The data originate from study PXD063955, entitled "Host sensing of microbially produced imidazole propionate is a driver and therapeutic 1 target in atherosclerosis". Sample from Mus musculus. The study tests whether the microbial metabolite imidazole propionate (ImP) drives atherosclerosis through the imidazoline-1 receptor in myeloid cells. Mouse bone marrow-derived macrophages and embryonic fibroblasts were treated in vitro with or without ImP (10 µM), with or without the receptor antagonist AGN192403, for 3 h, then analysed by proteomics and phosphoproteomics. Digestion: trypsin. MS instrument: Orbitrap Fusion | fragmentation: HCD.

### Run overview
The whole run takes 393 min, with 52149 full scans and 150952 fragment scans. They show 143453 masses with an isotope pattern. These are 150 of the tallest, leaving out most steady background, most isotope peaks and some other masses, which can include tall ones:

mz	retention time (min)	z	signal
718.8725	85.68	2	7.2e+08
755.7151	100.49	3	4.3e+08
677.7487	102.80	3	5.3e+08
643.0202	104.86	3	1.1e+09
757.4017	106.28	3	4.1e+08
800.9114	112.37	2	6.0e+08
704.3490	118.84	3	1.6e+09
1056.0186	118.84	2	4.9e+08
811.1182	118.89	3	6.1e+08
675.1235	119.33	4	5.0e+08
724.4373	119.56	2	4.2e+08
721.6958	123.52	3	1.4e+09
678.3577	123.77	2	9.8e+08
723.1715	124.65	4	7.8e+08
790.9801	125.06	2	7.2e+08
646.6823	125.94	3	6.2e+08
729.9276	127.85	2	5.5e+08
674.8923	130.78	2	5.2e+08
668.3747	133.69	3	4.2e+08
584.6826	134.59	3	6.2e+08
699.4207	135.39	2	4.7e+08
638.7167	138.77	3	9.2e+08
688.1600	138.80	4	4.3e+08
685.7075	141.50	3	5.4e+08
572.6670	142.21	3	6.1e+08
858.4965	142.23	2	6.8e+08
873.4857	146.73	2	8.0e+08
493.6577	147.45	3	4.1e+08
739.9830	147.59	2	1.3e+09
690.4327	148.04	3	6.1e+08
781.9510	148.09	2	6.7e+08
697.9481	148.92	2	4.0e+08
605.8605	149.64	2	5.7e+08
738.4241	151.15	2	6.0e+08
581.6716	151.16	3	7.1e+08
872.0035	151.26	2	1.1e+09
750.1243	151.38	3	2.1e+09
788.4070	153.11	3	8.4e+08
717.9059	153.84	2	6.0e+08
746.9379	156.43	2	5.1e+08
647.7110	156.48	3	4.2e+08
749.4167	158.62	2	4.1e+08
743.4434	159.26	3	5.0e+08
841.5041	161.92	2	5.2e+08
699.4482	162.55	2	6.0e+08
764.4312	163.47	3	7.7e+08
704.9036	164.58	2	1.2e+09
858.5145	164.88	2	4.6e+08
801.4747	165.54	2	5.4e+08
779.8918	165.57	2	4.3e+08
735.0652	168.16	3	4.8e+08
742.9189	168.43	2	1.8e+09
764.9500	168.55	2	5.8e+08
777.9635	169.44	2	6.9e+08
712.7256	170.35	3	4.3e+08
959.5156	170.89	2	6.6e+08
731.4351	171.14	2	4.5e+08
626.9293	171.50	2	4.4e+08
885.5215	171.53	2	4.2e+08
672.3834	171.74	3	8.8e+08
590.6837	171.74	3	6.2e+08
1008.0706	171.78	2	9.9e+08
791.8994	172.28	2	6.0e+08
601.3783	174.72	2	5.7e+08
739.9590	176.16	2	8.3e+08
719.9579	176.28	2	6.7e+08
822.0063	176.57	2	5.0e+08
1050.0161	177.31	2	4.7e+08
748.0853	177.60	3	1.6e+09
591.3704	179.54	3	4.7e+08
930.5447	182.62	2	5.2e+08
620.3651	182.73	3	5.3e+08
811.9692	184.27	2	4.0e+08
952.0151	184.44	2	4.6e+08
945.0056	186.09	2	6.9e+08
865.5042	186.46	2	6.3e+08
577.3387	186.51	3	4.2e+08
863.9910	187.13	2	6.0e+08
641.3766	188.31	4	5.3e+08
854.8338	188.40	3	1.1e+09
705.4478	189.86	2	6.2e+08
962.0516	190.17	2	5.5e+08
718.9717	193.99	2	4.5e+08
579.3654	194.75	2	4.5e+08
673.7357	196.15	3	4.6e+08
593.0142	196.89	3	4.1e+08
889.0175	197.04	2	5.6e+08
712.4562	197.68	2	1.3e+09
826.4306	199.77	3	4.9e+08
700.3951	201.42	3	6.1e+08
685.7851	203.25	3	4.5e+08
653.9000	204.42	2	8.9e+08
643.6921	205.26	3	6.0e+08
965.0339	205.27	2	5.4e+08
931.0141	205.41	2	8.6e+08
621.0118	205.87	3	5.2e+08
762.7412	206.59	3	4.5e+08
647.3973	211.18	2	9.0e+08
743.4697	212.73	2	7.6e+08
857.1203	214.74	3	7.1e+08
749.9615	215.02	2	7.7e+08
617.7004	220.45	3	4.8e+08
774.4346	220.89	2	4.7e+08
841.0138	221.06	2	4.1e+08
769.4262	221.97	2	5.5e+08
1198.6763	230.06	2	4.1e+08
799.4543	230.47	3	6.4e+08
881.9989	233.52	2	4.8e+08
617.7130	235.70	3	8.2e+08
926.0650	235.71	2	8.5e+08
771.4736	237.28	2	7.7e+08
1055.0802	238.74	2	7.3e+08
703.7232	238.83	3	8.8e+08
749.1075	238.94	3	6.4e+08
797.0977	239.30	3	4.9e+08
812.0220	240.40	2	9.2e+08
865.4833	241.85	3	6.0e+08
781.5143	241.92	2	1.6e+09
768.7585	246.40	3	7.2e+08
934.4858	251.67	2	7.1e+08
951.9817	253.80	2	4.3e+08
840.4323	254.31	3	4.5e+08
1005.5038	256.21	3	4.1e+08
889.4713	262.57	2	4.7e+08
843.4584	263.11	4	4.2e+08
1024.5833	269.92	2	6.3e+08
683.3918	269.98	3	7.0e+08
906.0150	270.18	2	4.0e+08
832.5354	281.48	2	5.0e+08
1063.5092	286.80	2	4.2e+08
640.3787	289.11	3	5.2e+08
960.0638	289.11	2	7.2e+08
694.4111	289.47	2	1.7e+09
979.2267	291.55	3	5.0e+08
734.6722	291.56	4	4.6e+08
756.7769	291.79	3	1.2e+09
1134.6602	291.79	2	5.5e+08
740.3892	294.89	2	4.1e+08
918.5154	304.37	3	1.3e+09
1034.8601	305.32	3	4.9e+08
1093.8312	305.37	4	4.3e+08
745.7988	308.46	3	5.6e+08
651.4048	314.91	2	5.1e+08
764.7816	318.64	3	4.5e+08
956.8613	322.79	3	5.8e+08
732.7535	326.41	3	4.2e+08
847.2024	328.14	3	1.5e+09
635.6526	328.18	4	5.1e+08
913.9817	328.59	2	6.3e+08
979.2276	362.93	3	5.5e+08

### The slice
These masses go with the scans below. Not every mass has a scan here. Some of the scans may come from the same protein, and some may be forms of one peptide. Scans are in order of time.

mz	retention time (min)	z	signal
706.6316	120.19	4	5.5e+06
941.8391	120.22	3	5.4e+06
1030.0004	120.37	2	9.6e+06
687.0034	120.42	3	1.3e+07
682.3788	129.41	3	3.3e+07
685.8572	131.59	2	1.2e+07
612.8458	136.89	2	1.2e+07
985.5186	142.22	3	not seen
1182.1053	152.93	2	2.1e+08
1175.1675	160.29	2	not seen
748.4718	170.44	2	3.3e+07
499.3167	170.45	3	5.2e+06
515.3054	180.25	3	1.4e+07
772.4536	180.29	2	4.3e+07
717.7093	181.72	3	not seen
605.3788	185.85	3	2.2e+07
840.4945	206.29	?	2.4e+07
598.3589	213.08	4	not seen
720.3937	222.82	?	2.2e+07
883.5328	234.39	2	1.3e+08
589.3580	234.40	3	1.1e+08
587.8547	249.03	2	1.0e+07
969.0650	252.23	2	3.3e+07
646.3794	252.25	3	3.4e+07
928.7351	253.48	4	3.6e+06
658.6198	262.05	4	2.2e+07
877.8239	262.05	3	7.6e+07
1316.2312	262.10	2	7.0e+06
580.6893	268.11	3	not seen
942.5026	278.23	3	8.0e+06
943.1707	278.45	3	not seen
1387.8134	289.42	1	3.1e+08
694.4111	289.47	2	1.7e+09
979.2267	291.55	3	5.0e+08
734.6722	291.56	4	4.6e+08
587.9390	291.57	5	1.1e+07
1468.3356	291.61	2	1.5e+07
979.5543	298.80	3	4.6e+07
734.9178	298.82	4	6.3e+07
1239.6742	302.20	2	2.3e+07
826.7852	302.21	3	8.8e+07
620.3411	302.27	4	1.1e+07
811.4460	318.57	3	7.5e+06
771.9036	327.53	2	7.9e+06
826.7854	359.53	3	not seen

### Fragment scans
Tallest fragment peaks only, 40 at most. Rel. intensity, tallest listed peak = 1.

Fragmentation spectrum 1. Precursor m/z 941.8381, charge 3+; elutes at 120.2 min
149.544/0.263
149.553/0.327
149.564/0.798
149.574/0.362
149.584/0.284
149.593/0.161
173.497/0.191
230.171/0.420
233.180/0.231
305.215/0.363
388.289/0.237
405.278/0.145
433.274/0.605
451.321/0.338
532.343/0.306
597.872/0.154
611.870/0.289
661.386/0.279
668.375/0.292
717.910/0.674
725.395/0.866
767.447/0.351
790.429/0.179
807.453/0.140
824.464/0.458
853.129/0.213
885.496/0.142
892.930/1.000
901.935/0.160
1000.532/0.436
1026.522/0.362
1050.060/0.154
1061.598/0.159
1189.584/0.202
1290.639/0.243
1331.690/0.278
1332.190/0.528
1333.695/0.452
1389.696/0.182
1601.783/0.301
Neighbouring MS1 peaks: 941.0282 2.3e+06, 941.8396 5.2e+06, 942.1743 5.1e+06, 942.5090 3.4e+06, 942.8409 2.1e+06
First choice: (tmtpro)-QVEEK(tmtpro)PDVTYSDVGGC(cam)K(tmtpro) (99%)
Protein: 26S proteasome regulatory subunit 7 (Psmc2, P46471)
What each peak is:
m/z 305.215: cleaved tag
m/z 405.278: a1
m/z 433.274: b1
m/z 451.321: y1
m/z 532.343: b2
m/z 611.870: b5++
m/z 661.386: b3
m/z 668.375: y3
m/z 717.910: b7++
m/z 725.395: y4
m/z 767.447: b8++
m/z 790.429: b4
m/z 824.464: y5
m/z 1000.532: b12++
m/z 1026.522: y7
m/z 1050.060: b13++
m/z 1189.584: y8
m/z 1290.639: y9
m/z 1389.696: y10
m/z 1601.783: y12

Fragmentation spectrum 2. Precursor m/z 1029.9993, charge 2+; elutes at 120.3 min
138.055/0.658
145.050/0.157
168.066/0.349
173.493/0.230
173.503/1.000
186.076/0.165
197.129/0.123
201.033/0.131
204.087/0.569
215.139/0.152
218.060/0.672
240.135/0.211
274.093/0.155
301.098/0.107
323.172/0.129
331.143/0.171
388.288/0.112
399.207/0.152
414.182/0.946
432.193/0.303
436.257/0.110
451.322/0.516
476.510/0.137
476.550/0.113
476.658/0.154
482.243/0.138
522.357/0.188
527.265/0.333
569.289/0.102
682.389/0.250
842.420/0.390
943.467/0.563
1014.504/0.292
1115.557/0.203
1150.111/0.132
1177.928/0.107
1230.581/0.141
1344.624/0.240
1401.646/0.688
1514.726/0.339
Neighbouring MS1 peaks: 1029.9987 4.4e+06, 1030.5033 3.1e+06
First choice: GC(cam)ITIIGGGDTATC(cam)C(cam)AK(tmtpro) (99%)
Protein: Phosphoglycerate kinase 1 (Pgk1, P09411)
What each peak is:
m/z 197.129: int. IT-H2O
m/z 215.139: int. IT
m/z 218.060: b2
m/z 331.143: b3
m/z 414.182: b4-H2O
m/z 432.193: b4
m/z 451.322: y1
m/z 522.357: y2
m/z 527.265: b5-H2O
m/z 682.389: y3
m/z 842.420: y4
m/z 943.467: y5
m/z 1014.504: y6
m/z 1115.557: y7
m/z 1230.581: y8
m/z 1344.624: y10
m/z 1401.646: y11
m/z 1514.726: y12

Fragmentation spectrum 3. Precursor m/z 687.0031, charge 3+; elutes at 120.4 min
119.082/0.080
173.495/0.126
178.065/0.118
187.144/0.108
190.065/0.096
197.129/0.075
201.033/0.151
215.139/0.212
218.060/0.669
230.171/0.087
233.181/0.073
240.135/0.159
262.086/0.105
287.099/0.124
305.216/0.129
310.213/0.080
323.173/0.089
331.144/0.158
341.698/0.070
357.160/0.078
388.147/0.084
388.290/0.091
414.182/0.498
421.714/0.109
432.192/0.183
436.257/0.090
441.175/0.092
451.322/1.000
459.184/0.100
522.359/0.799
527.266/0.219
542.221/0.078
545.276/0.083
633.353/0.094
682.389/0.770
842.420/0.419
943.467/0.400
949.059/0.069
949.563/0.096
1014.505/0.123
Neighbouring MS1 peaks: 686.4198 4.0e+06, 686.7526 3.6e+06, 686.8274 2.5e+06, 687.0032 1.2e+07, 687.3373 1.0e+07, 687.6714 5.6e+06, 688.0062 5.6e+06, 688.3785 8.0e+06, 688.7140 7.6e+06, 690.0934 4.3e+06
The same neutral mass as scan 2, in a different charge state and at about the same time. The peaks in common include scan 2's b3, b4, y1, y2, y3, y4, y5 and y6.
First choice: GC(cam)ITIIGGGDTATC(cam)C(cam)AK(tmtpro) (99%)
Protein: Phosphoglycerate kinase 1 (Pgk1, P09411)
What each peak is:
m/z 187.144: int. IT-CO
m/z 190.065: a2
m/z 197.129: int. IT-H2O
m/z 215.139: int. IT
m/z 218.060: b2
m/z 262.086: int. TC(cam)
m/z 287.099: int. GGGD
m/z 305.216: cleaved tag
m/z 331.144: b3
m/z 341.698: y3++
m/z 414.182: b4-H2O
m/z 421.714: y4++
m/z 432.192: b4
m/z 451.322: y1
m/z 522.359: y2
m/z 527.266: b5-H2O
m/z 545.276: b5
m/z 682.389: y3
m/z 842.420: y4
m/z 943.467: y5
m/z 1014.505: y6

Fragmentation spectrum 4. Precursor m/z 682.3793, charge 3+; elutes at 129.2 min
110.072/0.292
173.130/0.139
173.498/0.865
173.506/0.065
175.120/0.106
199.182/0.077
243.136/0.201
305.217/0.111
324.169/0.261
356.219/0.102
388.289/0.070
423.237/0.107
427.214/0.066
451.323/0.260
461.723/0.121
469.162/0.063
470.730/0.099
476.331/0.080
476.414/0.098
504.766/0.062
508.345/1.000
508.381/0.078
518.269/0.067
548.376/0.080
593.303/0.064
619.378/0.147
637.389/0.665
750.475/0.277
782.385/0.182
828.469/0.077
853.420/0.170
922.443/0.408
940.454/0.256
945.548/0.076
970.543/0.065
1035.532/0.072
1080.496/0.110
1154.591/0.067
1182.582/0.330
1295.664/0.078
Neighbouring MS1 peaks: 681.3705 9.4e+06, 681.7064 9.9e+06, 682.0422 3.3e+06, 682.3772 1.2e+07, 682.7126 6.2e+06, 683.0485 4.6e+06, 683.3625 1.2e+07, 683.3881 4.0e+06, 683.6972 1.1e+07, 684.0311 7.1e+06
First choice: VSHVSTGGGASLELLEGK(tmtpro) (99%)
Protein: Phosphoglycerate kinase 1 (Pgk1, P09411) (or a close relative)
What each peak is:
m/z 110.072: imm(H)
m/z 243.136: int. LE
m/z 305.217: cleaved tag
m/z 324.169: b3
m/z 356.219: int. LEL
m/z 423.237: b4
m/z 427.214: b10++
m/z 451.323: y1
m/z 461.723: b11-H2O++
m/z 470.730: b11++
m/z 508.345: y2
m/z 518.269: b12-H2O++
m/z 593.303: b6-H2O
m/z 619.378: y3-H2O
m/z 637.389: y3
m/z 750.475: y4
m/z 782.385: b9
m/z 853.420: b10
m/z 922.443: b11-H2O
m/z 940.454: b11
m/z 1035.532: b12-H2O
m/z 1154.591: a13
m/z 1182.582: b13
m/z 1295.664: b14

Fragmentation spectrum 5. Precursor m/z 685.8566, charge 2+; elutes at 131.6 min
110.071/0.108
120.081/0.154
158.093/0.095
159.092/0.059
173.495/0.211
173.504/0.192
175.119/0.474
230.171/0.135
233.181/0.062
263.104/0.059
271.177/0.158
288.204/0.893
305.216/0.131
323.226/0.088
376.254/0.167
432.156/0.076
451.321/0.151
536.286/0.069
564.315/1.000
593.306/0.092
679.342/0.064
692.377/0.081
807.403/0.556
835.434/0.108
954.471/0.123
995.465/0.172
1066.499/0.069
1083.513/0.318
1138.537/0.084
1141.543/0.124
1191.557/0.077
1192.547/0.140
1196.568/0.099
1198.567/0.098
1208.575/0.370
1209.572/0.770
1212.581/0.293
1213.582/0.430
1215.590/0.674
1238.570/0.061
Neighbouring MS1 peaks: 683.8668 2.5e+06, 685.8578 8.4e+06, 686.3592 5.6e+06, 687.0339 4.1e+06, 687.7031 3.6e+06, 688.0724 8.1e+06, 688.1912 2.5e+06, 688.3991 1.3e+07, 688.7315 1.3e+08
First choice: (tmtpro)-AC(cam)GVDFEIR (99%)
Protein: Beta-arrestin-2 (Arrb2, Q91YI4)
What each peak is:
m/z 120.081: imm(F)
m/z 158.093: y1-NH3
m/z 175.119: y1
m/z 263.104: int. DF
m/z 271.177: y2-NH3
m/z 288.204: y2
m/z 305.216: cleaved tag
m/z 376.254: b1
m/z 432.156: int. C(cam)GVD
m/z 536.286: b2
m/z 564.315: y4
m/z 593.306: b3
m/z 679.342: y5
m/z 692.377: b4
m/z 807.403: b5
m/z 835.434: y7
m/z 954.471: b6
m/z 995.465: y8
m/z 1083.513: b7

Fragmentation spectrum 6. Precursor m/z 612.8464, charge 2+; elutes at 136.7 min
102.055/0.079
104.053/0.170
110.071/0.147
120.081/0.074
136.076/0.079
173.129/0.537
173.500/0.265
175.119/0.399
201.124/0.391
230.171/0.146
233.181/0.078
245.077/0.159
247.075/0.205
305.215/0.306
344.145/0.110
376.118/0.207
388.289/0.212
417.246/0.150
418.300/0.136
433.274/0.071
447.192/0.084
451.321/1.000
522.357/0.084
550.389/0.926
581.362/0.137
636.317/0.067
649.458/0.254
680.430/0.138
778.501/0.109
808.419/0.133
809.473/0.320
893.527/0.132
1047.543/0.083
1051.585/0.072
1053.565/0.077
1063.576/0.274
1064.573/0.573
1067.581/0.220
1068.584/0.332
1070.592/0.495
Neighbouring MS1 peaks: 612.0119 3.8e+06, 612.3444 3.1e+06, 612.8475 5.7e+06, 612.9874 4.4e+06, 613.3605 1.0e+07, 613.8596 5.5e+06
First choice: SLMDEVVK(tmtpro) (99%)
Protein: Phosphoglycerate kinase 1 (Pgk1, P09411)
What each peak is:
m/z 102.055: imm(E)
m/z 104.053: imm(M)
m/z 173.129: a2
m/z 201.124: b2
m/z 305.215: cleaved tag
m/z 344.145: int. DEV
m/z 376.118: int. MDE
m/z 447.192: b4
m/z 451.321: y1
m/z 550.389: y2
m/z 649.458: y3
m/z 778.501: y4
m/z 893.527: y5

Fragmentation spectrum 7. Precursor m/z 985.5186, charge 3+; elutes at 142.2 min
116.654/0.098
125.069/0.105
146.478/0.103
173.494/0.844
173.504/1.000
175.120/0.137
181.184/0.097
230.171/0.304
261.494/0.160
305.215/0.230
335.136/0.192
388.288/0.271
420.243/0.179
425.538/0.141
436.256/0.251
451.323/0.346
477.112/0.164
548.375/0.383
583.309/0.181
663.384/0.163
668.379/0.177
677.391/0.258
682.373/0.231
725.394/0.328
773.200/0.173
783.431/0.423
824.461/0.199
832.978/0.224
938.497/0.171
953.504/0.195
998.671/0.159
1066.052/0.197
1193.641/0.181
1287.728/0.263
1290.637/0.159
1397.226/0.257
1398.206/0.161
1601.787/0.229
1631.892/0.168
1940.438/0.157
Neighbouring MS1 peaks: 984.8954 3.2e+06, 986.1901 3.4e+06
Against scan 1, the neutral mass is about 131.04 Da heavier. The peaks in common include scan 1's y1, y3, y4, y5, y9 and y12. Moved by the same mass, divided by the ion's charge: that scan's b2 to 663.384 (b3 here), b5++ to 677.391 (b6++ here), b7++ to 783.431 (b8++ here), b12++ to 1066.052 (b13++ here).
First choice: (tmtpro)-MQVEEK(tmtpro)PDVTYSDVGGC(cam)K(tmtpro) (99%)
Protein: 26S proteasome regulatory subunit 7 (Psmc2, P46471)
What each peak is:
m/z 305.215: cleaved tag
m/z 436.256: b1
m/z 451.323: y1
m/z 663.384: b3
m/z 668.379: y3
m/z 677.391: b6++
m/z 725.394: y4
m/z 783.431: b8++
m/z 824.461: y5
m/z 1066.052: b13++
m/z 1290.637: y9
m/z 1601.787: y12

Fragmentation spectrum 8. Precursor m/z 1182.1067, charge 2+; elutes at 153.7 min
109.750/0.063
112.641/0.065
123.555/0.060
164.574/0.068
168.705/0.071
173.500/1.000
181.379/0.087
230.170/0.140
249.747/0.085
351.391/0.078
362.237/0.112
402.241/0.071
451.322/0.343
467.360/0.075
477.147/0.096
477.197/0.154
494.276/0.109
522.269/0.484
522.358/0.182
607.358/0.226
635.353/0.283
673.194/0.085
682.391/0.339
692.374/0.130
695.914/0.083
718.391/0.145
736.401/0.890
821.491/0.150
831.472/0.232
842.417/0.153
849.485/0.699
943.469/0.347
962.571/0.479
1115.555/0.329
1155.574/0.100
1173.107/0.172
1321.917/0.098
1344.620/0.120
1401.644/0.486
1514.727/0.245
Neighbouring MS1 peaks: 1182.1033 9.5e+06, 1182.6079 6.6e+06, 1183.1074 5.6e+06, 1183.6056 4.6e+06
Relative to scan 3, this peptide measures about 304.21 Da heavier. Shared peaks include scan 3's y1, y2, y3, y4 and y5. Shifted by that mass: scan 3's b2 to 522.269, b3 to 635.353, b4 to 736.401, b5 to 849.485.
First choice: (tmtpro)-GC(cam)ITIIGGGDTATC(cam)C(cam)AK(tmtpro) (99%)
Protein: Phosphoglycerate kinase 1 (Pgk1, P09411)
What each peak is:
m/z 362.237: b1
m/z 451.322: y1
m/z 494.276: a2
m/z 522.269: b2
m/z 522.358: y2
m/z 607.358: a3
m/z 635.353: b3
m/z 682.391: y3
m/z 718.391: b4-H2O
m/z 736.401: b4
m/z 821.491: a5
m/z 831.472: b5-H2O
m/z 842.417: y4
m/z 849.485: b5
m/z 943.469: y5
m/z 962.571: b6
m/z 1115.555: y7
m/z 1173.107: prec-H2O++
m/z 1344.620: y10
m/z 1401.644: y11
m/z 1514.727: y12

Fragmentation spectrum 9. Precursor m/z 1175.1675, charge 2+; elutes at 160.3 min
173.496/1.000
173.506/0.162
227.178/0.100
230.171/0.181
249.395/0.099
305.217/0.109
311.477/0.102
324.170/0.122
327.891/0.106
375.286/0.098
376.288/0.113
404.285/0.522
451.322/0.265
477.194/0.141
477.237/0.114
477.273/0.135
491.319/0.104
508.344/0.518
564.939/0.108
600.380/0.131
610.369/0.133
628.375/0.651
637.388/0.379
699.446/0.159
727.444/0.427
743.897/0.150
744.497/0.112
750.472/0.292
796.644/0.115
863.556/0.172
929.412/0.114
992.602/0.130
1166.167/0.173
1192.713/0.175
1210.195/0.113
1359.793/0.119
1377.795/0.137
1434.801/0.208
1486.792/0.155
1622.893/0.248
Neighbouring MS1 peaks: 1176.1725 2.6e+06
Compared with scan 4, the neutral mass is about 304.20 Da heavier. The peaks in common include scan 4's y1, y2, y3 and y4. Moved by the same mass: scan 4's b3 to 628.375, b4 to 727.444, b13 to 1486.792.
First choice: (tmtpro)-VSHVSTGGGASLELLEGK(tmtpro) (99%)
Protein: Phosphoglycerate kinase 1 (Pgk1, P09411) (or a close relative)
What each peak is:
m/z 227.178: int. LL
m/z 305.217: cleaved tag
m/z 324.170: int. SHV
m/z 376.288: a1
m/z 404.285: b1
m/z 451.322: y1
m/z 491.319: b2
m/z 508.344: y2
m/z 600.380: a3
m/z 610.369: b3-H2O
m/z 628.375: b3
m/z 637.388: y3
m/z 699.446: a4
m/z 727.444: b4
m/z 743.897: b13++
m/z 750.472: y4
m/z 863.556: y5
m/z 992.602: y6
m/z 1166.167: prec-H2O++
m/z 1192.713: y8
m/z 1359.793: y11-H2O
m/z 1377.795: y11
m/z 1486.792: b13
m/z 1622.893: y14

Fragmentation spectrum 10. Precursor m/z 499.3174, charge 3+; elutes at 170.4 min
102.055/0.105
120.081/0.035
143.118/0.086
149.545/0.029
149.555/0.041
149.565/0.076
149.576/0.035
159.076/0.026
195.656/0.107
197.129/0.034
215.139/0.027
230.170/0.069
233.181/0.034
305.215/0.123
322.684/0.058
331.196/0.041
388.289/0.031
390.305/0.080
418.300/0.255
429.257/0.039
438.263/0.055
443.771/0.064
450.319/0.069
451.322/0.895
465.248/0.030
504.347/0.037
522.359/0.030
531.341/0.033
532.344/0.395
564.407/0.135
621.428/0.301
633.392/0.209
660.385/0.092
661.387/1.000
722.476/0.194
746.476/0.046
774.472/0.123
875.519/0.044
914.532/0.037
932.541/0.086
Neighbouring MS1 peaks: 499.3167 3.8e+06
First choice: (tmtpro)-INELTGIK(tmtpro) (99%)
Protein: 26S proteasome regulatory subunit 7 (Psmc2, P46471)
What each peak is:
m/z 102.055: imm(E)
m/z 159.076: int. TG
m/z 197.129: int. LT-H2O
m/z 215.139: int. LT
m/z 305.215: cleaved tag
m/z 390.305: a1
m/z 418.300: b1
m/z 451.322: y1
m/z 504.347: a2
m/z 532.344: b2
m/z 564.407: y2
m/z 621.428: y3
m/z 633.392: a3
m/z 661.387: b3
m/z 722.476: y4
m/z 746.476: a4
m/z 774.472: b4
m/z 875.519: b5
m/z 914.532: b6-H2O
m/z 932.541: b6

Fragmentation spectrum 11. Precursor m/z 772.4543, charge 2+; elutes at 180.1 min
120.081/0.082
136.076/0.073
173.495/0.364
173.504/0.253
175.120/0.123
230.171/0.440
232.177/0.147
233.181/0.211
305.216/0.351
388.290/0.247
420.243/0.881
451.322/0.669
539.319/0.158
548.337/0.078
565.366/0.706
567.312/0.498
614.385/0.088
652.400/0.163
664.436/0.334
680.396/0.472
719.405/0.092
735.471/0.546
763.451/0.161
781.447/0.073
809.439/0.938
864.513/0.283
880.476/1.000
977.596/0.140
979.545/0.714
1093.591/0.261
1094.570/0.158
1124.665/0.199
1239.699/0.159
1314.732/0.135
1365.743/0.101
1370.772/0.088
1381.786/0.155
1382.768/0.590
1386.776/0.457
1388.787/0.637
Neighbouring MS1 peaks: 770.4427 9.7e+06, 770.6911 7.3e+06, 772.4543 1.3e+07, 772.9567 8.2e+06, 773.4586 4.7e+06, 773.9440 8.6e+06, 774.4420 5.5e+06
First choice: (tmtpro)-DFLEAVNK(tmtpro) (99%)
Protein: 26S proteasome regulatory subunit 7 (Psmc2, P46471)
What each peak is:
m/z 120.081: imm(F)
m/z 305.216: cleaved tag
m/z 420.243: b1
m/z 451.322: y1
m/z 539.319: a2
m/z 548.337: y2-NH3
m/z 565.366: y2
m/z 567.312: b2
m/z 652.400: a3
m/z 664.436: y3
m/z 680.396: b3
m/z 735.471: y4
m/z 763.451: prec-H2O++
m/z 781.447: a4
m/z 809.439: b4
m/z 864.513: y5
m/z 880.476: b5
m/z 977.596: y6
m/z 979.545: b6
m/z 1093.591: b7
m/z 1124.665: y7

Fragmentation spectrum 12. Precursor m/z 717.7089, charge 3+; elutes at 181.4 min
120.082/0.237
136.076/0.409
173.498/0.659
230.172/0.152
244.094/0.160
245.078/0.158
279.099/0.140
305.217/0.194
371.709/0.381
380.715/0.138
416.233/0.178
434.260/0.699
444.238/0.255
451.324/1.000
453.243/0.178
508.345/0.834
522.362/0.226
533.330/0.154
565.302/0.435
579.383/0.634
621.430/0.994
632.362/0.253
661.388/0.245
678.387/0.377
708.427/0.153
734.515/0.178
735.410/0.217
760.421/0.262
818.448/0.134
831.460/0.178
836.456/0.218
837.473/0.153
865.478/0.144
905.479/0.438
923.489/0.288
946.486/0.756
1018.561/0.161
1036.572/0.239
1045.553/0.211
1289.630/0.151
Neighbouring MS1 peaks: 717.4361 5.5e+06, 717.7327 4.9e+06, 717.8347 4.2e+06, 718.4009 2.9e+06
First choice: (tmtpro)-MEIGTSLYDEEGAK(tmtpro) (98%)
Protein: Phosphoglycerate kinase 1 (Pgk1, P09411)
What each peak is:
m/z 136.076: imm(Y)
m/z 305.217: cleaved tag
m/z 451.324: y1
m/z 522.362: y2
m/z 565.302: b2
m/z 579.383: y3
m/z 678.387: b3
m/z 708.427: y4
m/z 735.410: b4
m/z 818.448: b5-H2O
m/z 836.456: b5
m/z 837.473: y5
m/z 905.479: b6-H2O
m/z 923.489: b6
m/z 1018.561: b7-H2O
m/z 1036.572: b7

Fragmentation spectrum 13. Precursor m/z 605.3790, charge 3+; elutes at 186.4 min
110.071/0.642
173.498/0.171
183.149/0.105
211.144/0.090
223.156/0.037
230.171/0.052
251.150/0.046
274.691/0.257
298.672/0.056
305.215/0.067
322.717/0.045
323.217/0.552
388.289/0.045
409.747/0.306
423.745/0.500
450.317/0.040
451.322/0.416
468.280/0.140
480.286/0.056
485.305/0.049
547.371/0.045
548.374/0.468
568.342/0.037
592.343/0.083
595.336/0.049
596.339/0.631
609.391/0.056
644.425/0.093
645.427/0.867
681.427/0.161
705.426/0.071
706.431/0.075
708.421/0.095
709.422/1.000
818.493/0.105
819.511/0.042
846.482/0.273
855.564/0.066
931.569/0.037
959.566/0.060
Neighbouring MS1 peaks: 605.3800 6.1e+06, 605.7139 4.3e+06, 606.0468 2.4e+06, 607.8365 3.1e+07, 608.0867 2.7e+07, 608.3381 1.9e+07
First choice: (tmtpro)-YQIHIPLPPK(tmtpro) (99%)
Protein: 26S proteasome regulatory subunit 7 (Psmc2, P46471)
What each peak is:
m/z 110.071: imm(H)
m/z 183.149: int. IP-CO
m/z 211.144: int. IP
m/z 223.156: int. IH-CO
m/z 251.150: int. IH
m/z 274.691: y2++
m/z 305.215: cleaved tag
m/z 323.217: y3++
m/z 423.745: b4++
m/z 451.322: y1
m/z 468.280: b1
m/z 480.286: b5++
m/z 548.374: y2
m/z 568.342: a2
m/z 596.339: b2
m/z 645.427: y3
m/z 681.427: a3
m/z 709.422: b3
m/z 846.482: b4
m/z 855.564: y5
m/z 931.569: a5
m/z 959.566: b5

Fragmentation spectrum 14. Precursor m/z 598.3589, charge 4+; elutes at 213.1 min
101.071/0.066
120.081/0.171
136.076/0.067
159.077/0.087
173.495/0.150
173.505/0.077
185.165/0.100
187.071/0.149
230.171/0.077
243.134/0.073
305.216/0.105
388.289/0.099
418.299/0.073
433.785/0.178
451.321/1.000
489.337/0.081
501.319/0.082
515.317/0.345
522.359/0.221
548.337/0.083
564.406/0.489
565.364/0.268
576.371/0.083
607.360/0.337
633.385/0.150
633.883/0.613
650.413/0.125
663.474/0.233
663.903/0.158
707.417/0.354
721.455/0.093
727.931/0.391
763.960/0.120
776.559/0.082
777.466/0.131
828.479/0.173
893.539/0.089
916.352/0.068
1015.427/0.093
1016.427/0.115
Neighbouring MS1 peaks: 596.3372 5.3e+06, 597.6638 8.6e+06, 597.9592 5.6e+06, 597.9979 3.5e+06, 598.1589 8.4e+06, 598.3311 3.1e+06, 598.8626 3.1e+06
First choice: (tmtpro)-IATEK(tmtpro)DFLEAVNK(tmtpro) (99%)
Protein: 26S proteasome regulatory subunit 7 (Psmc2, P46471)
What each peak is:
m/z 120.081: imm(F)
m/z 243.134: int. LE
m/z 305.216: cleaved tag
m/z 418.299: b1
m/z 451.321: y1
m/z 489.337: b2
m/z 548.337: y2-NH3
m/z 565.364: y2
m/z 576.371: b5++
m/z 633.883: b6++
m/z 707.417: b7++
m/z 763.960: b8++
m/z 828.479: b9++

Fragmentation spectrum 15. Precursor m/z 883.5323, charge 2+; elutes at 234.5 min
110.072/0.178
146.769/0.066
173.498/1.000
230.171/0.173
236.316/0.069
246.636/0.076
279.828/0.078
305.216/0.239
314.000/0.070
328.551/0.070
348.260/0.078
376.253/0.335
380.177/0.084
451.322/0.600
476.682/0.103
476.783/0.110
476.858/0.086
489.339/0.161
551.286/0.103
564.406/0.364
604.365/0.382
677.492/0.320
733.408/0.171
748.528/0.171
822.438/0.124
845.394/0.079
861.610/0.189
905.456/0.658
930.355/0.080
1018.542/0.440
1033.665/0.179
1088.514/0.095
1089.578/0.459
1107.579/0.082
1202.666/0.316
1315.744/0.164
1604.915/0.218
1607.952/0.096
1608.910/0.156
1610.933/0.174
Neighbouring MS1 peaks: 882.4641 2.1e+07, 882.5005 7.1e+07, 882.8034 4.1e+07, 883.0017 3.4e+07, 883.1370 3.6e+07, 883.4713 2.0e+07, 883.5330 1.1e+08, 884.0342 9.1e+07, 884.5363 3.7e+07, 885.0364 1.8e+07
First choice: (tmtpro)-ALDEGDIALLK(tmtpro) (99%)
Protein: 26S proteasome regulatory subunit 7 (Psmc2, P46471)
What each peak is:
m/z 305.216: cleaved tag
m/z 348.260: a1
m/z 376.253: b1
m/z 451.322: y1
m/z 489.339: b2
m/z 564.406: y2
m/z 604.365: b3
m/z 677.492: y3
m/z 733.408: b4
m/z 748.528: y4
m/z 861.610: y5
m/z 905.456: b6
m/z 1018.542: b7
m/z 1033.665: y7
m/z 1089.578: b8
m/z 1202.666: b9
m/z 1315.744: b10

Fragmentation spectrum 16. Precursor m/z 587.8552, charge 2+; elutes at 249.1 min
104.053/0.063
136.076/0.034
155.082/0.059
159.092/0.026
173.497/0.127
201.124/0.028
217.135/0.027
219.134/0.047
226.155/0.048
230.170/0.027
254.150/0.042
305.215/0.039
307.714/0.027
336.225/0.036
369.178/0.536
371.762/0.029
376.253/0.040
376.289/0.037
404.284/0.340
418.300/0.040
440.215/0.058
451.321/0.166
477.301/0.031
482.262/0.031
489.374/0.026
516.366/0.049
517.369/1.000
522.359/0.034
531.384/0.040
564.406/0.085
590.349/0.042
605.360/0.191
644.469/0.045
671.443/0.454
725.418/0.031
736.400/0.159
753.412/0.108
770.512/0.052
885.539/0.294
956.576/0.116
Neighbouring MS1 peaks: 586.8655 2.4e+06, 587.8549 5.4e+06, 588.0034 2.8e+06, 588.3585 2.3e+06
First choice: (tmtpro)-VLPGVDALS (99%)
Protein: Phosphoglycerate kinase 1 (Pgk1, P09411)
What each peak is:
m/z 155.082: int. PG
m/z 201.124: y2-H2O
m/z 219.134: y2
m/z 254.150: int. PGV
m/z 305.215: cleaved tag
m/z 369.178: int. PGVD
m/z 376.289: a1
m/z 404.284: b1
m/z 440.215: int. PGVDA
m/z 489.374: a2
m/z 517.369: b2
m/z 671.443: b4
m/z 753.412: y8-H2O
m/z 770.512: b5
m/z 885.539: b6
m/z 956.576: b7

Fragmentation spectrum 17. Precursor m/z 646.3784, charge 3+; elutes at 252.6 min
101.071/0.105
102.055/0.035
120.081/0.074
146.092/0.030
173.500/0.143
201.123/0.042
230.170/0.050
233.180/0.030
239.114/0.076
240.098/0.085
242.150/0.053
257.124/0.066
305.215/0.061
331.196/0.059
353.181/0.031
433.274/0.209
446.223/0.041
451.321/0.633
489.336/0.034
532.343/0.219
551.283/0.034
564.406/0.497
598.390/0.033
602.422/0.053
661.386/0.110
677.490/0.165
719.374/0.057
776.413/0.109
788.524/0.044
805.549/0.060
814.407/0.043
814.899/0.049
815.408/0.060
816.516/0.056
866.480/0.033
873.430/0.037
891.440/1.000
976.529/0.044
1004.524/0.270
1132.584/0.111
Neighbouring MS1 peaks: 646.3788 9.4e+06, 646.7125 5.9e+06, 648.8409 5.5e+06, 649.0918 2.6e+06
First choice: (tmtpro)-QVEDDIQQLLK(tmtpro) (99%)
Protein: 26S proteasome regulatory subunit 7 (Psmc2, P46471)
What each peak is:
m/z 101.071: imm(Q)
m/z 102.055: imm(E)
m/z 242.150: int. IQ
m/z 257.124: int. QQ
m/z 305.215: cleaved tag
m/z 433.274: b1
m/z 451.321: y1
m/z 532.343: b2
m/z 564.406: y2
m/z 661.386: b3
m/z 677.490: y3
m/z 776.413: b4
m/z 788.524: y4-NH3
m/z 805.549: y4
m/z 873.430: b5-H2O
m/z 891.440: b5
m/z 976.529: a6
m/z 1004.524: b6
m/z 1132.584: b7

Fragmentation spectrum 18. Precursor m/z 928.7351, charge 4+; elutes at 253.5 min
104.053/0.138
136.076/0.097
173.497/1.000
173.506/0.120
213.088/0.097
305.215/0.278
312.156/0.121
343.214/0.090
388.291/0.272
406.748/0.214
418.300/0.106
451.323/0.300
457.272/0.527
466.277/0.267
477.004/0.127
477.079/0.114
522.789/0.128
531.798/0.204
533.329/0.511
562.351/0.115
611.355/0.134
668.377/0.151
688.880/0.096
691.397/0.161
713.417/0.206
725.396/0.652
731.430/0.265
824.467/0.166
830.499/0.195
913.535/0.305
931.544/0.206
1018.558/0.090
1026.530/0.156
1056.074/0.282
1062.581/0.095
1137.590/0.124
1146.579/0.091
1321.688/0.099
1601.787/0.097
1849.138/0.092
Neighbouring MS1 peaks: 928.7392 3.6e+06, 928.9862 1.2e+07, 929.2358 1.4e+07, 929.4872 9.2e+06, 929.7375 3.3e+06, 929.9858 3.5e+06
Relative to scan 7, this peptide measures about 757.38 Da heavier. The peaks in common include that scan's y1, y3, y4, y5 and y12. Moved by the same mass, divided by the ion's charge: scan 7's b6++ to 1056.074 (b13++ here).
First choice: (tmtpro)-IDPTVTMMQVEEK(tmtpro)PDVTYSDVGGC(cam)K(tmtpro) (99%)
Protein: 26S proteasome regulatory subunit 7 (Psmc2, P46471)
What each peak is:
m/z 104.053: imm(M)
m/z 136.076: imm(Y)
m/z 213.088: int. DP
m/z 305.215: cleaved tag
m/z 312.156: int. PDV
m/z 418.300: b1
m/z 451.323: y1
m/z 533.329: b2
m/z 562.351: int. EK(tmtpro)
m/z 611.355: y2
m/z 668.377: y3
m/z 691.397: int. EEK(tmtpro)
m/z 713.417: b4-H2O
m/z 725.396: y4
m/z 731.430: b4
m/z 824.467: y5
m/z 830.499: b5
m/z 913.535: b6-H2O
m/z 931.544: b6
m/z 1026.530: y7
m/z 1056.074: b13++
m/z 1062.581: b7
m/z 1137.590: y15-H2O++
m/z 1321.688: b9
m/z 1601.787: y12

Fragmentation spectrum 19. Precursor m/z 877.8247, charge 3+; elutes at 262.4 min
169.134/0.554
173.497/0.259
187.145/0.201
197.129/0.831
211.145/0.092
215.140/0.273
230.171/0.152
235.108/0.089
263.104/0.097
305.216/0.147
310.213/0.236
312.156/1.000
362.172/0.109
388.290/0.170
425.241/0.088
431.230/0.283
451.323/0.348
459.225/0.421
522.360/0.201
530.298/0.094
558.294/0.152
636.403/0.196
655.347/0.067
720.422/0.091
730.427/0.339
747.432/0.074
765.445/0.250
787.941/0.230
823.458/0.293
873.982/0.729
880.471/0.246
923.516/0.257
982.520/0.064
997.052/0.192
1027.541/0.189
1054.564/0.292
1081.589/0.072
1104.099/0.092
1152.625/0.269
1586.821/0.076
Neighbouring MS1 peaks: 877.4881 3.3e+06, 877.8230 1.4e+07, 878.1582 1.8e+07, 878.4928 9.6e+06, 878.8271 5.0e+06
First choice: ITLPVDFVTADK(tmtpro)FDENAK(tmtpro) (99%)
Protein: Phosphoglycerate kinase 1 (Pgk1, P09411)
What each peak is:
m/z 187.145: a2
m/z 197.129: b2-H2O
m/z 211.145: int. LP
m/z 215.140: b2
m/z 235.108: int. DF-CO
m/z 263.104: int. DF
m/z 305.216: cleaved tag
m/z 310.213: b3-H2O
m/z 312.156: int. PVD
m/z 362.172: int. VDF
m/z 425.241: int. LPVD
m/z 451.323: y1
m/z 459.225: int. PVDF
m/z 522.360: y2
m/z 558.294: int. PVDFV
m/z 636.403: y3
m/z 720.422: int. TADK(tmtpro)
m/z 730.427: y7++
m/z 747.432: y4-H2O
m/z 765.445: y4
m/z 787.941: y8++
m/z 823.458: y9++
m/z 873.982: y10++
m/z 880.471: y5
m/z 923.516: y11++
m/z 997.052: y12++
m/z 1027.541: y6
m/z 1054.564: y13++
m/z 1104.099: y14++
m/z 1152.625: y15++

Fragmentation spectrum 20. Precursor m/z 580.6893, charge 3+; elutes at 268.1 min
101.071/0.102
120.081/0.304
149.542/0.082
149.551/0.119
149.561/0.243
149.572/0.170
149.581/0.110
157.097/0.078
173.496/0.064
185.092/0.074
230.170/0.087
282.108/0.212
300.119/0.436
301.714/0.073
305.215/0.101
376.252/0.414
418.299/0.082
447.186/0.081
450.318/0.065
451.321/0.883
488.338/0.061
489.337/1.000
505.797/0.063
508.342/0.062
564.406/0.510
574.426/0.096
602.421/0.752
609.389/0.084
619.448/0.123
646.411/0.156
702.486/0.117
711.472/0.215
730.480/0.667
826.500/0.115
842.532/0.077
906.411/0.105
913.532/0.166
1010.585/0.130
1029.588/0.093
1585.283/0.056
First choice: (tmtpro)-ALLQPSDFLK(tmtpro) (99%)
Protein: Pleckstrin homology domain-containing family G member 5 (Plekhg5, Q66T02)
What each peak is:
m/z 101.071: imm(Q)
m/z 120.081: imm(F)
m/z 157.097: int. PS-CO
m/z 185.092: int. PS
m/z 282.108: int. PSD-H2O
m/z 300.119: int. PSD
m/z 305.215: cleaved tag
m/z 376.252: b1
m/z 447.186: int. PSDF
m/z 451.321: y1
m/z 489.337: b2
m/z 505.797: y6++
m/z 564.406: y2
m/z 574.426: a3
m/z 602.421: b3
m/z 702.486: a4
m/z 711.472: y3
m/z 730.480: b4
m/z 826.500: y4
m/z 913.532: y5
m/z 1010.585: y6
m/z 1029.588: b7

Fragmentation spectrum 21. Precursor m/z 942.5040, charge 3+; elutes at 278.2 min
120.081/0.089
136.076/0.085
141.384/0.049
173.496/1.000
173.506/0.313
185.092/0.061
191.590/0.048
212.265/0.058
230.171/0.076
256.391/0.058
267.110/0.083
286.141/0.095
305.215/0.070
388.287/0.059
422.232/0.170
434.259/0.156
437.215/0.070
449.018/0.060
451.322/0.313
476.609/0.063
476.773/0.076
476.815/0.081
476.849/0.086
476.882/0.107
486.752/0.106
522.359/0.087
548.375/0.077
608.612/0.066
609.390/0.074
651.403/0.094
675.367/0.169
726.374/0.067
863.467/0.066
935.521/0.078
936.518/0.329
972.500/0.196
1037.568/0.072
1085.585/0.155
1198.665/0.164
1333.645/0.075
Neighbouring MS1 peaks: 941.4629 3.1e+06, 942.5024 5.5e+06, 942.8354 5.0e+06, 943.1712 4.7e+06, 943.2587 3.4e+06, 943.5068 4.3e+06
First choice: (tmtpro)-EPSGPAELIPSTSFATPLC(cam)DK(tmtpro) (90%)
Protein: Protein LTV1 homolog (Ltv1, Q6NSQ7)
What each peak is:
m/z 120.081: imm(F)
m/z 286.141: int. PST
m/z 305.215: cleaved tag
m/z 434.259: b1
m/z 451.322: y1
m/z 675.367: b4
m/z 726.374: y3
m/z 936.518: y5
m/z 972.500: b7
m/z 1037.568: y6
m/z 1085.585: b8
m/z 1198.665: b9

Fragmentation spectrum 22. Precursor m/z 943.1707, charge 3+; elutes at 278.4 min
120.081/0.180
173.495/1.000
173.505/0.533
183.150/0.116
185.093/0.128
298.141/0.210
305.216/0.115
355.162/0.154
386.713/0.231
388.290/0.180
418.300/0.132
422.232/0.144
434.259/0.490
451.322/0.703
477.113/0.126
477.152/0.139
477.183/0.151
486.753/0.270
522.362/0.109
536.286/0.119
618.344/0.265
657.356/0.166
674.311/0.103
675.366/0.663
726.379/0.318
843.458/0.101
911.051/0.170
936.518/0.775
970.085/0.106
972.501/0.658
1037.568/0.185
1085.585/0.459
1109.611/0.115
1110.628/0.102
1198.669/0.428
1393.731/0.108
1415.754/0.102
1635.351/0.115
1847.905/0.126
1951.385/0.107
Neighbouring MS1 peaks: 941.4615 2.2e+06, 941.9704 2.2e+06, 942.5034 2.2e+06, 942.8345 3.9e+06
First choice: (tmtpro)-EPSGPAELIPSTSFATPLC(cam)DK(tmtpro) at M+2 (99%)
Protein: Protein LTV1 homolog (Ltv1, Q6NSQ7)
What each peak is:
m/z 120.081: imm(F)
m/z 185.093: int. PS
m/z 298.141: int. PAE
m/z 305.216: cleaved tag
m/z 355.162: int. GPAE
m/z 434.259: b1
m/z 451.322: y1
m/z 618.344: b3
m/z 657.356: b4-H2O
m/z 675.366: b4
m/z 726.379: y3
m/z 843.458: b6
m/z 936.518: y5
m/z 972.501: b7
m/z 1037.568: y6
m/z 1085.585: b8
m/z 1198.669: b9

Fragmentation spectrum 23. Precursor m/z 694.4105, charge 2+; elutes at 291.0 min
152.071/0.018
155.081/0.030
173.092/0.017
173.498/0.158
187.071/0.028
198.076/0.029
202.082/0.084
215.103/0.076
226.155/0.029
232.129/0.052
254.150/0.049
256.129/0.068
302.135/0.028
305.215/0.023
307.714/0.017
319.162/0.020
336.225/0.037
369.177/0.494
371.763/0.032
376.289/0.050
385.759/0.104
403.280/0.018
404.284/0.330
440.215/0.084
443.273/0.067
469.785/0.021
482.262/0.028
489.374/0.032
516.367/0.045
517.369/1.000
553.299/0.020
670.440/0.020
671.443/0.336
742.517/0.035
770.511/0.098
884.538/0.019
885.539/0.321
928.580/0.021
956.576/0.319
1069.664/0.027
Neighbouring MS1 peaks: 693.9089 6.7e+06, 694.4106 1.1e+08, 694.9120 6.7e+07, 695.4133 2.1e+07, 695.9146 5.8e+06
Relative to scan 16, this peptide measures about 213.11 Da heavier. Shared peaks include that scan's b1, b2, b4, b5, b6 and b7.
First choice: (tmtpro)-VLPGVDALSNV (99%)
Protein: Phosphoglycerate kinase 1 (Pgk1, P09411)
What each peak is:
m/z 155.081: int. PG
m/z 187.071: int. DA
m/z 202.082: int. SN
m/z 215.103: y2-NH3
m/z 232.129: y2
m/z 254.150: int. PGV
m/z 302.135: y3-NH3
m/z 305.215: cleaved tag
m/z 319.162: y3
m/z 369.177: int. PGVD
m/z 376.289: a1
m/z 404.284: b1
m/z 440.215: int. PGVDA
m/z 489.374: a2
m/z 517.369: b2
m/z 553.299: int. PGVDAL
m/z 671.443: b4
m/z 742.517: a5
m/z 770.511: b5
m/z 885.539: b6
m/z 928.580: a7
m/z 956.576: b7
m/z 1069.664: b8

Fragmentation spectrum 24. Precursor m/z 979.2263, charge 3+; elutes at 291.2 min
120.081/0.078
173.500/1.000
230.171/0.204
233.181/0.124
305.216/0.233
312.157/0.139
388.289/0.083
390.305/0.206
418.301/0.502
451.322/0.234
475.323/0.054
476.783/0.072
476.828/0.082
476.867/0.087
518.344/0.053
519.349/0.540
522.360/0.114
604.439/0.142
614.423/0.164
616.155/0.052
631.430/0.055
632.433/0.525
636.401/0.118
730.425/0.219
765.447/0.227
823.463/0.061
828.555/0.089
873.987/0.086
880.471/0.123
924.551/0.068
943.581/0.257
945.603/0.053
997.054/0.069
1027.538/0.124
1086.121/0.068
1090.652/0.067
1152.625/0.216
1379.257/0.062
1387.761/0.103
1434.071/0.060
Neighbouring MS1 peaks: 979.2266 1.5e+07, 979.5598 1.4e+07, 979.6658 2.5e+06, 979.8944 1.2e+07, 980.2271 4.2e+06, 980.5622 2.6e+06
Against scan 19, the neutral mass is about 304.20 Da heavier. Shared peaks include scan 19's y4, y5, y6, y7++, y9++, y10++, y12++ and y15++. Moved by the same mass: that scan's b2 to 519.349.
First choice: (tmtpro)-ITLPVDFVTADK(tmtpro)FDENAK(tmtpro) (99%)
Protein: Phosphoglycerate kinase 1 (Pgk1, P09411)
What each peak is:
m/z 120.081: imm(F)
m/z 305.216: cleaved tag
m/z 312.157: int. PVD
m/z 390.305: a1
m/z 418.301: b1
m/z 451.322: y1
m/z 519.349: b2
m/z 522.360: y2
m/z 604.439: a3
m/z 614.423: b3-H2O
m/z 632.433: b3
m/z 636.401: y3
m/z 730.425: y7++
m/z 765.447: y4
m/z 823.463: y9++
m/z 828.555: b5
m/z 873.987: y10++
m/z 880.471: y5
m/z 943.581: b6
m/z 997.054: y12++
m/z 1027.538: y6
m/z 1086.121: b14++
m/z 1090.652: b7
m/z 1152.625: y15++

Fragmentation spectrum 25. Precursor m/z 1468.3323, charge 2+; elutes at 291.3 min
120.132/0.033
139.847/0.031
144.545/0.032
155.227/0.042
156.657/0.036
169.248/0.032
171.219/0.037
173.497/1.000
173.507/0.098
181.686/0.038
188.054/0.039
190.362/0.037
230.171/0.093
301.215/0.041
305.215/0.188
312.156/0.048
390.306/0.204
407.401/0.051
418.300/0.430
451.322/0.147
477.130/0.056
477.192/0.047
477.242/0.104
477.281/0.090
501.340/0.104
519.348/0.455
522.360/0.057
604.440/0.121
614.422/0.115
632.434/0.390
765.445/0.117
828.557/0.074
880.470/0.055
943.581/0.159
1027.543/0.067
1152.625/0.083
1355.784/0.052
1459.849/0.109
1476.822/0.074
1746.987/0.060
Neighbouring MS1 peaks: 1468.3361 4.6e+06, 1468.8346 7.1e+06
Same neutral mass as scan 24, at another charge and at about the same time. Recurring here: scan 24's b5, b6, y1, y2, y4, y5, y6 and y15++.
First choice: (tmtpro)-ITLPVDFVTADK(tmtpro)FDENAK(tmtpro) (99%)
Protein: Phosphoglycerate kinase 1 (Pgk1, P09411)
What each peak is:
m/z 305.215: cleaved tag
m/z 312.156: int. PVD
m/z 390.306: a1
m/z 418.300: b1
m/z 451.322: y1
m/z 501.340: b2-H2O
m/z 519.348: b2
m/z 522.360: y2
m/z 604.440: a3
m/z 614.422: b3-H2O
m/z 632.434: b3
m/z 765.445: y4
m/z 828.557: b5
m/z 880.470: y5
m/z 943.581: b6
m/z 1027.543: y6
m/z 1152.625: y15++
m/z 1459.849: y7
m/z 1476.822: b11

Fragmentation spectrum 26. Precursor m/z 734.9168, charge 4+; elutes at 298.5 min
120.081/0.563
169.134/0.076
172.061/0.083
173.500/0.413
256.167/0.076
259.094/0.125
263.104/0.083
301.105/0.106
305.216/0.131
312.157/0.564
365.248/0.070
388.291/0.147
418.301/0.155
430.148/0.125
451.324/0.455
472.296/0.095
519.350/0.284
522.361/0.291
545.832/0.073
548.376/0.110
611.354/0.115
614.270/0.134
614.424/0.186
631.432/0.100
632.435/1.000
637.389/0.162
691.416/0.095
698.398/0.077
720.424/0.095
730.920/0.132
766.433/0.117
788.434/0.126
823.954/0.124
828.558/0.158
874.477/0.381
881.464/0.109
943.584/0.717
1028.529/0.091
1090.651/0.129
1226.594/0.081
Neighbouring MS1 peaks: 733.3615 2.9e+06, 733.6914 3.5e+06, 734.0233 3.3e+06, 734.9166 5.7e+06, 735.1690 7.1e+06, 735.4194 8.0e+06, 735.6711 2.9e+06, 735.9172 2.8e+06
Against scan 24, the neutral mass is about 0.98 Da heavier. Recurring here: that scan's b1, b2, b3, b5, b6, b7, y1 and y2. Moved by the same mass, divided by the ion's charge: scan 24's y3 to 637.389, y4 to 766.433, y5 to 881.464, y6 to 1028.529, y7++ to 730.920.
First choice: (tmtpro)-ITLPVDFVTADK(tmtpro)FDEN(deam)AK(tmtpro) (99%)
Protein: Phosphoglycerate kinase 1 (Pgk1, P09411)
What each peak is:
m/z 120.081: imm(F)
m/z 263.104: int. DF
m/z 305.216: cleaved tag
m/z 312.157: int. PVD
m/z 418.301: b1
m/z 451.324: y1
m/z 519.350: b2
m/z 522.361: y2
m/z 614.424: b3-H2O
m/z 632.435: b3
m/z 637.389: y3
m/z 720.424: int. TADK(tmtpro)
m/z 730.920: y7++
m/z 766.433: y4
m/z 788.434: y8++
m/z 823.954: y9++
m/z 828.558: b5
m/z 874.477: y10++
m/z 881.464: y5
m/z 943.584: b6
m/z 1028.529: y6
m/z 1090.651: b7

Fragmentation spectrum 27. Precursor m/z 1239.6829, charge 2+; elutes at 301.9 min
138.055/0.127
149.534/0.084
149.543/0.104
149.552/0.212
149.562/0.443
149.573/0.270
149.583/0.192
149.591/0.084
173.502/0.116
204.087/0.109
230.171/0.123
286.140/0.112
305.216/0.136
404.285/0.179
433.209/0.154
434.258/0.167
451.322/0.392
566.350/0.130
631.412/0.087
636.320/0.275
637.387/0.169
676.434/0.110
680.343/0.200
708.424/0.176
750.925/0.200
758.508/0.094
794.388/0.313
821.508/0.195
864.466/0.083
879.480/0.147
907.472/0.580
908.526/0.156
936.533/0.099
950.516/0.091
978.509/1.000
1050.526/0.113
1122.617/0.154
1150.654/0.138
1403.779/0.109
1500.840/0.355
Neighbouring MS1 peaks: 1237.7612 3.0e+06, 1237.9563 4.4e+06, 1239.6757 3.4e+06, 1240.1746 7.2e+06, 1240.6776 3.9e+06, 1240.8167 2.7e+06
First choice: (tmtpro)-ESDTGLAPPALWDLAADK(tmtpro) (90%)
Protein: 26S proteasome regulatory subunit 7 (Psmc2, P46471)
What each peak is:
m/z 305.216: cleaved tag
m/z 434.258: b1
m/z 451.322: y1
m/z 566.350: y2
m/z 636.320: b3
m/z 637.387: y3
m/z 680.343: int. PPALWD
m/z 708.424: y4
m/z 750.925: y11++
m/z 794.388: b5
m/z 821.508: y5
m/z 879.480: a6
m/z 907.472: b6
m/z 936.533: y6
m/z 950.516: a7
m/z 978.509: b7
m/z 1122.617: y7
m/z 1403.779: y10
m/z 1500.840: y11

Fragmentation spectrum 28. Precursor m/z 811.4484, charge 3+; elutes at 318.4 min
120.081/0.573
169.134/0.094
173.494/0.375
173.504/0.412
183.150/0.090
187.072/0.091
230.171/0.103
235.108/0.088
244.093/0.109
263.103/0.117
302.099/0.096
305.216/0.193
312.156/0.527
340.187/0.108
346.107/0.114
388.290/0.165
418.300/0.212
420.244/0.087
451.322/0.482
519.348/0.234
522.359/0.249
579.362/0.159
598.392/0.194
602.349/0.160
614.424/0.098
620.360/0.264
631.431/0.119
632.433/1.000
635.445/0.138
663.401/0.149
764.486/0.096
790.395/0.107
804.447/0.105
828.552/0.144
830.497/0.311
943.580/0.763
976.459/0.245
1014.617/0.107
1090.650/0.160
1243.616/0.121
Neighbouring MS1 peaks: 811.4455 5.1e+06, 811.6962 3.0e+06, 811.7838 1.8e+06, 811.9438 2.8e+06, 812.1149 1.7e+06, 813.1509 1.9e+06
Compared with scan 25, the neutral mass is about 503.33 Da lighter. Shared peaks include scan 25's b1, b2, b3, b5 and b6.
First choice: (tmtpro)-ITLPVDFVTADK(tmtpro)FDEN (90%)
Protein: Phosphoglycerate kinase 1 (Pgk1, P09411)
What each peak is:
m/z 120.081: imm(F)
m/z 244.093: y2-H2O
m/z 305.216: cleaved tag
m/z 312.156: int. PVD
m/z 418.300: b1
m/z 519.348: b2
m/z 614.424: b3-H2O
m/z 632.433: b3
m/z 828.552: b5
m/z 943.580: b6
m/z 1090.650: b7
m/z 1243.616: y8

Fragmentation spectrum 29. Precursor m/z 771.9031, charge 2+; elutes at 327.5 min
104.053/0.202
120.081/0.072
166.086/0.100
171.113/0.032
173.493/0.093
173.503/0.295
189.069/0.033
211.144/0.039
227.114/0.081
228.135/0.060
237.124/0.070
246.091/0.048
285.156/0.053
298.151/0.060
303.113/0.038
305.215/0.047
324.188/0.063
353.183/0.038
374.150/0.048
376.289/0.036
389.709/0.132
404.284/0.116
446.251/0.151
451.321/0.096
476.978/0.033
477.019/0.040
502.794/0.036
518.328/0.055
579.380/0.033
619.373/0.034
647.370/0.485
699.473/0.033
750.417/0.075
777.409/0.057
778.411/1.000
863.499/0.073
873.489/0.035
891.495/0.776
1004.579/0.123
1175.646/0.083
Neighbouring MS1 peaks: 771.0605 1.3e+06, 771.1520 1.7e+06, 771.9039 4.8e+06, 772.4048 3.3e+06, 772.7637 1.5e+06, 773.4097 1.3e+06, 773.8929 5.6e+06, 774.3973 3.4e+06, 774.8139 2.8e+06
First choice: (tmtpro)-VNEMIIGGGMAF (99%)
Protein: Phosphoglycerate kinase 1 (Pgk1, P09411)
What each peak is:
m/z 104.053: imm(M)
m/z 120.081: imm(F)
m/z 166.086: y1
m/z 171.113: int. IG
m/z 189.069: int. GM
m/z 228.135: int. IGG
m/z 237.124: y2
m/z 246.091: int. GGM
m/z 285.156: int. IGGG
m/z 303.113: int. GGGM
m/z 305.215: cleaved tag
m/z 376.289: a1
m/z 404.284: b1
m/z 518.328: b2
m/z 619.373: a3
m/z 647.370: b3
m/z 750.417: a4
m/z 778.411: b4
m/z 863.499: a5
m/z 873.489: b5-H2O
m/z 891.495: b5
m/z 1004.579: b6
m/z 1175.646: b9

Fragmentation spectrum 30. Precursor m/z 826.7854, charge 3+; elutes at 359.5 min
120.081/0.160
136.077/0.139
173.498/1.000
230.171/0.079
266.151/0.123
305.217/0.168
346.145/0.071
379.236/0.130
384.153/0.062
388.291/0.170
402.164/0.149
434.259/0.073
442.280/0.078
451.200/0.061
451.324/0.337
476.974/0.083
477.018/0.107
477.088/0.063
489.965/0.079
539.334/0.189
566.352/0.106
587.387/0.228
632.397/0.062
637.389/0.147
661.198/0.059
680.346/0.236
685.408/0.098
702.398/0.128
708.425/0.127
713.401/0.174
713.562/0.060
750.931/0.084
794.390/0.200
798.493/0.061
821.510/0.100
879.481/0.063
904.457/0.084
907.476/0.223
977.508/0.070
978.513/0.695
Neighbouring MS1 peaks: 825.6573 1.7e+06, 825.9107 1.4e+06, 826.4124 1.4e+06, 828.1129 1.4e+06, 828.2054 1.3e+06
Same neutral mass as scan 27, at another charge, but 58 min later. Recurring here: scan 27's b6, b7, y1, y2, y3, y4, y5 and y11++.
First choice: (tmtpro)-ESDTGLAPPALWDLAADK(tmtpro) (99%)
Protein: 26S proteasome regulatory subunit 7 (Psmc2, P46471)
What each peak is:
m/z 266.151: int. APP
m/z 305.217: cleaved tag
m/z 379.236: int. LAPP
m/z 434.259: b1
m/z 451.324: y1
m/z 566.352: y2
m/z 637.389: y3
m/z 680.346: int. PPALWD
m/z 702.398: y10++
m/z 708.425: y4
m/z 750.931: y11++
m/z 794.390: b5
m/z 821.510: y5
m/z 879.481: a6
m/z 907.476: b6
m/z 978.513: b7

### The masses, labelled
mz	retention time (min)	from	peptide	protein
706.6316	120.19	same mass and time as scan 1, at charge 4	(tmtpro)-QVEEK(tmtpro)PDVTYSDVGGC(cam)K(tmtpro)	Psmc2
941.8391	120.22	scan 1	(tmtpro)-QVEEK(tmtpro)PDVTYSDVGGC(cam)K(tmtpro)	Psmc2
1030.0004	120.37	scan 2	GC(cam)ITIIGGGDTATC(cam)C(cam)AK(tmtpro)	Pgk1
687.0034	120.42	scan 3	GC(cam)ITIIGGGDTATC(cam)C(cam)AK(tmtpro)	Pgk1
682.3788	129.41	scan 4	VSHVSTGGGASLELLEGK(tmtpro)	Pgk1 (or a close relative)
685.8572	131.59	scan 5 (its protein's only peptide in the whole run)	(tmtpro)-AC(cam)GVDFEIR	Arrb2 (rests on one peptide)
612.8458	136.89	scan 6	SLMDEVVK(tmtpro)	Pgk1
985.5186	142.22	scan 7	(tmtpro)-MQVEEK(tmtpro)PDVTYSDVGGC(cam)K(tmtpro)	Psmc2
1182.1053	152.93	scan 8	(tmtpro)-GC(cam)ITIIGGGDTATC(cam)C(cam)AK(tmtpro)	Pgk1
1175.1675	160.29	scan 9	(tmtpro)-VSHVSTGGGASLELLEGK(tmtpro)	Pgk1 (or a close relative)
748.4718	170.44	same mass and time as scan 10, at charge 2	(tmtpro)-INELTGIK(tmtpro)	Psmc2
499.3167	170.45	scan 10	(tmtpro)-INELTGIK(tmtpro)	Psmc2
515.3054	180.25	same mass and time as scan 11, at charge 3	(tmtpro)-DFLEAVNK(tmtpro)	Psmc2
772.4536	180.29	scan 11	(tmtpro)-DFLEAVNK(tmtpro)	Psmc2
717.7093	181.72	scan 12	(tmtpro)-MEIGTSLYDEEGAK(tmtpro)	Pgk1
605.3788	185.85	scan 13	(tmtpro)-YQIHIPLPPK(tmtpro)	Psmc2
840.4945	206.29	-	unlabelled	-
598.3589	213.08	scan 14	(tmtpro)-IATEK(tmtpro)DFLEAVNK(tmtpro)	Psmc2
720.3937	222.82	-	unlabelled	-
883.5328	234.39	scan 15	(tmtpro)-ALDEGDIALLK(tmtpro)	Psmc2
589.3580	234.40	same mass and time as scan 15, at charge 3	(tmtpro)-ALDEGDIALLK(tmtpro)	Psmc2
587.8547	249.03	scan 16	(tmtpro)-VLPGVDALS	Pgk1
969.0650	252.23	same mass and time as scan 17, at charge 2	(tmtpro)-QVEDDIQQLLK(tmtpro)	Psmc2
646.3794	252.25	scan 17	(tmtpro)-QVEDDIQQLLK(tmtpro)	Psmc2
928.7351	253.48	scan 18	(tmtpro)-IDPTVTMMQVEEK(tmtpro)PDVTYSDVGGC(cam)K(tmtpro)	Psmc2
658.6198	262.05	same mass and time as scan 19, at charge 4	ITLPVDFVTADK(tmtpro)FDENAK(tmtpro)	Pgk1
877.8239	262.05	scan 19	ITLPVDFVTADK(tmtpro)FDENAK(tmtpro)	Pgk1
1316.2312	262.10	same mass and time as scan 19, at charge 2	ITLPVDFVTADK(tmtpro)FDENAK(tmtpro)	Pgk1
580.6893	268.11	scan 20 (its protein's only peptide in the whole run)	(tmtpro)-ALLQPSDFLK(tmtpro)	Plekhg5 (rests on one peptide)
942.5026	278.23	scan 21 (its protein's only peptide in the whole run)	(tmtpro)-EPSGPAELIPSTSFATPLC(cam)DK(tmtpro)	Ltv1 (rests on one peptide)
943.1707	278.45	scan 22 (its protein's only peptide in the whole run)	(tmtpro)-EPSGPAELIPSTSFATPLC(cam)DK(tmtpro) at M+2	Ltv1 (rests on one peptide)
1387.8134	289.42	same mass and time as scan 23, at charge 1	(tmtpro)-VLPGVDALSNV	Pgk1
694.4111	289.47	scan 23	(tmtpro)-VLPGVDALSNV	Pgk1
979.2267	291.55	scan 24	(tmtpro)-ITLPVDFVTADK(tmtpro)FDENAK(tmtpro)	Pgk1
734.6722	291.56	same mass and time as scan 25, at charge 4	(tmtpro)-ITLPVDFVTADK(tmtpro)FDENAK(tmtpro)	Pgk1
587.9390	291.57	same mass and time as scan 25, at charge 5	(tmtpro)-ITLPVDFVTADK(tmtpro)FDENAK(tmtpro)	Pgk1
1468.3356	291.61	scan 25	(tmtpro)-ITLPVDFVTADK(tmtpro)FDENAK(tmtpro)	Pgk1
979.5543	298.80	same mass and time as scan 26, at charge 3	(tmtpro)-ITLPVDFVTADK(tmtpro)FDEN(deam)AK(tmtpro)	Pgk1
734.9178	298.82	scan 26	(tmtpro)-ITLPVDFVTADK(tmtpro)FDEN(deam)AK(tmtpro)	Pgk1
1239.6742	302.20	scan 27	(tmtpro)-ESDTGLAPPALWDLAADK(tmtpro)	Psmc2
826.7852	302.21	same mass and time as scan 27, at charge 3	(tmtpro)-ESDTGLAPPALWDLAADK(tmtpro)	Psmc2
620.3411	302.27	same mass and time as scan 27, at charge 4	(tmtpro)-ESDTGLAPPALWDLAADK(tmtpro)	Psmc2
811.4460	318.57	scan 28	(tmtpro)-ITLPVDFVTADK(tmtpro)FDEN	Pgk1
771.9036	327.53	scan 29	(tmtpro)-VNEMIIGGGMAF	Pgk1
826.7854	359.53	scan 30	(tmtpro)-ESDTGLAPPALWDLAADK(tmtpro)	Psmc2

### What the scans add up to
- Scans 1, 7, 10, 11, 13, 14, 15, 17, 18, 27 and 30: 10 peptides of 26S proteasome regulatory subunit 7 (Psmc2, P46471). These scans cover residues 24-34, 47-57, 59-84, 147-181 and 403-415 of its 433 residues.
- Scans 2, 3, 4, 6, 8, 9, 12, 16, 19, 23, 24, 25, 26, 28 and 29: 9 peptides of Phosphoglycerate kinase 1 (Pgk1, P09411). These scans cover residues 231-242, 251-264, 280-297, 354-361, 366-382 and 389-417 of its 417 residues. 1 of the peptides could also come from a close relative.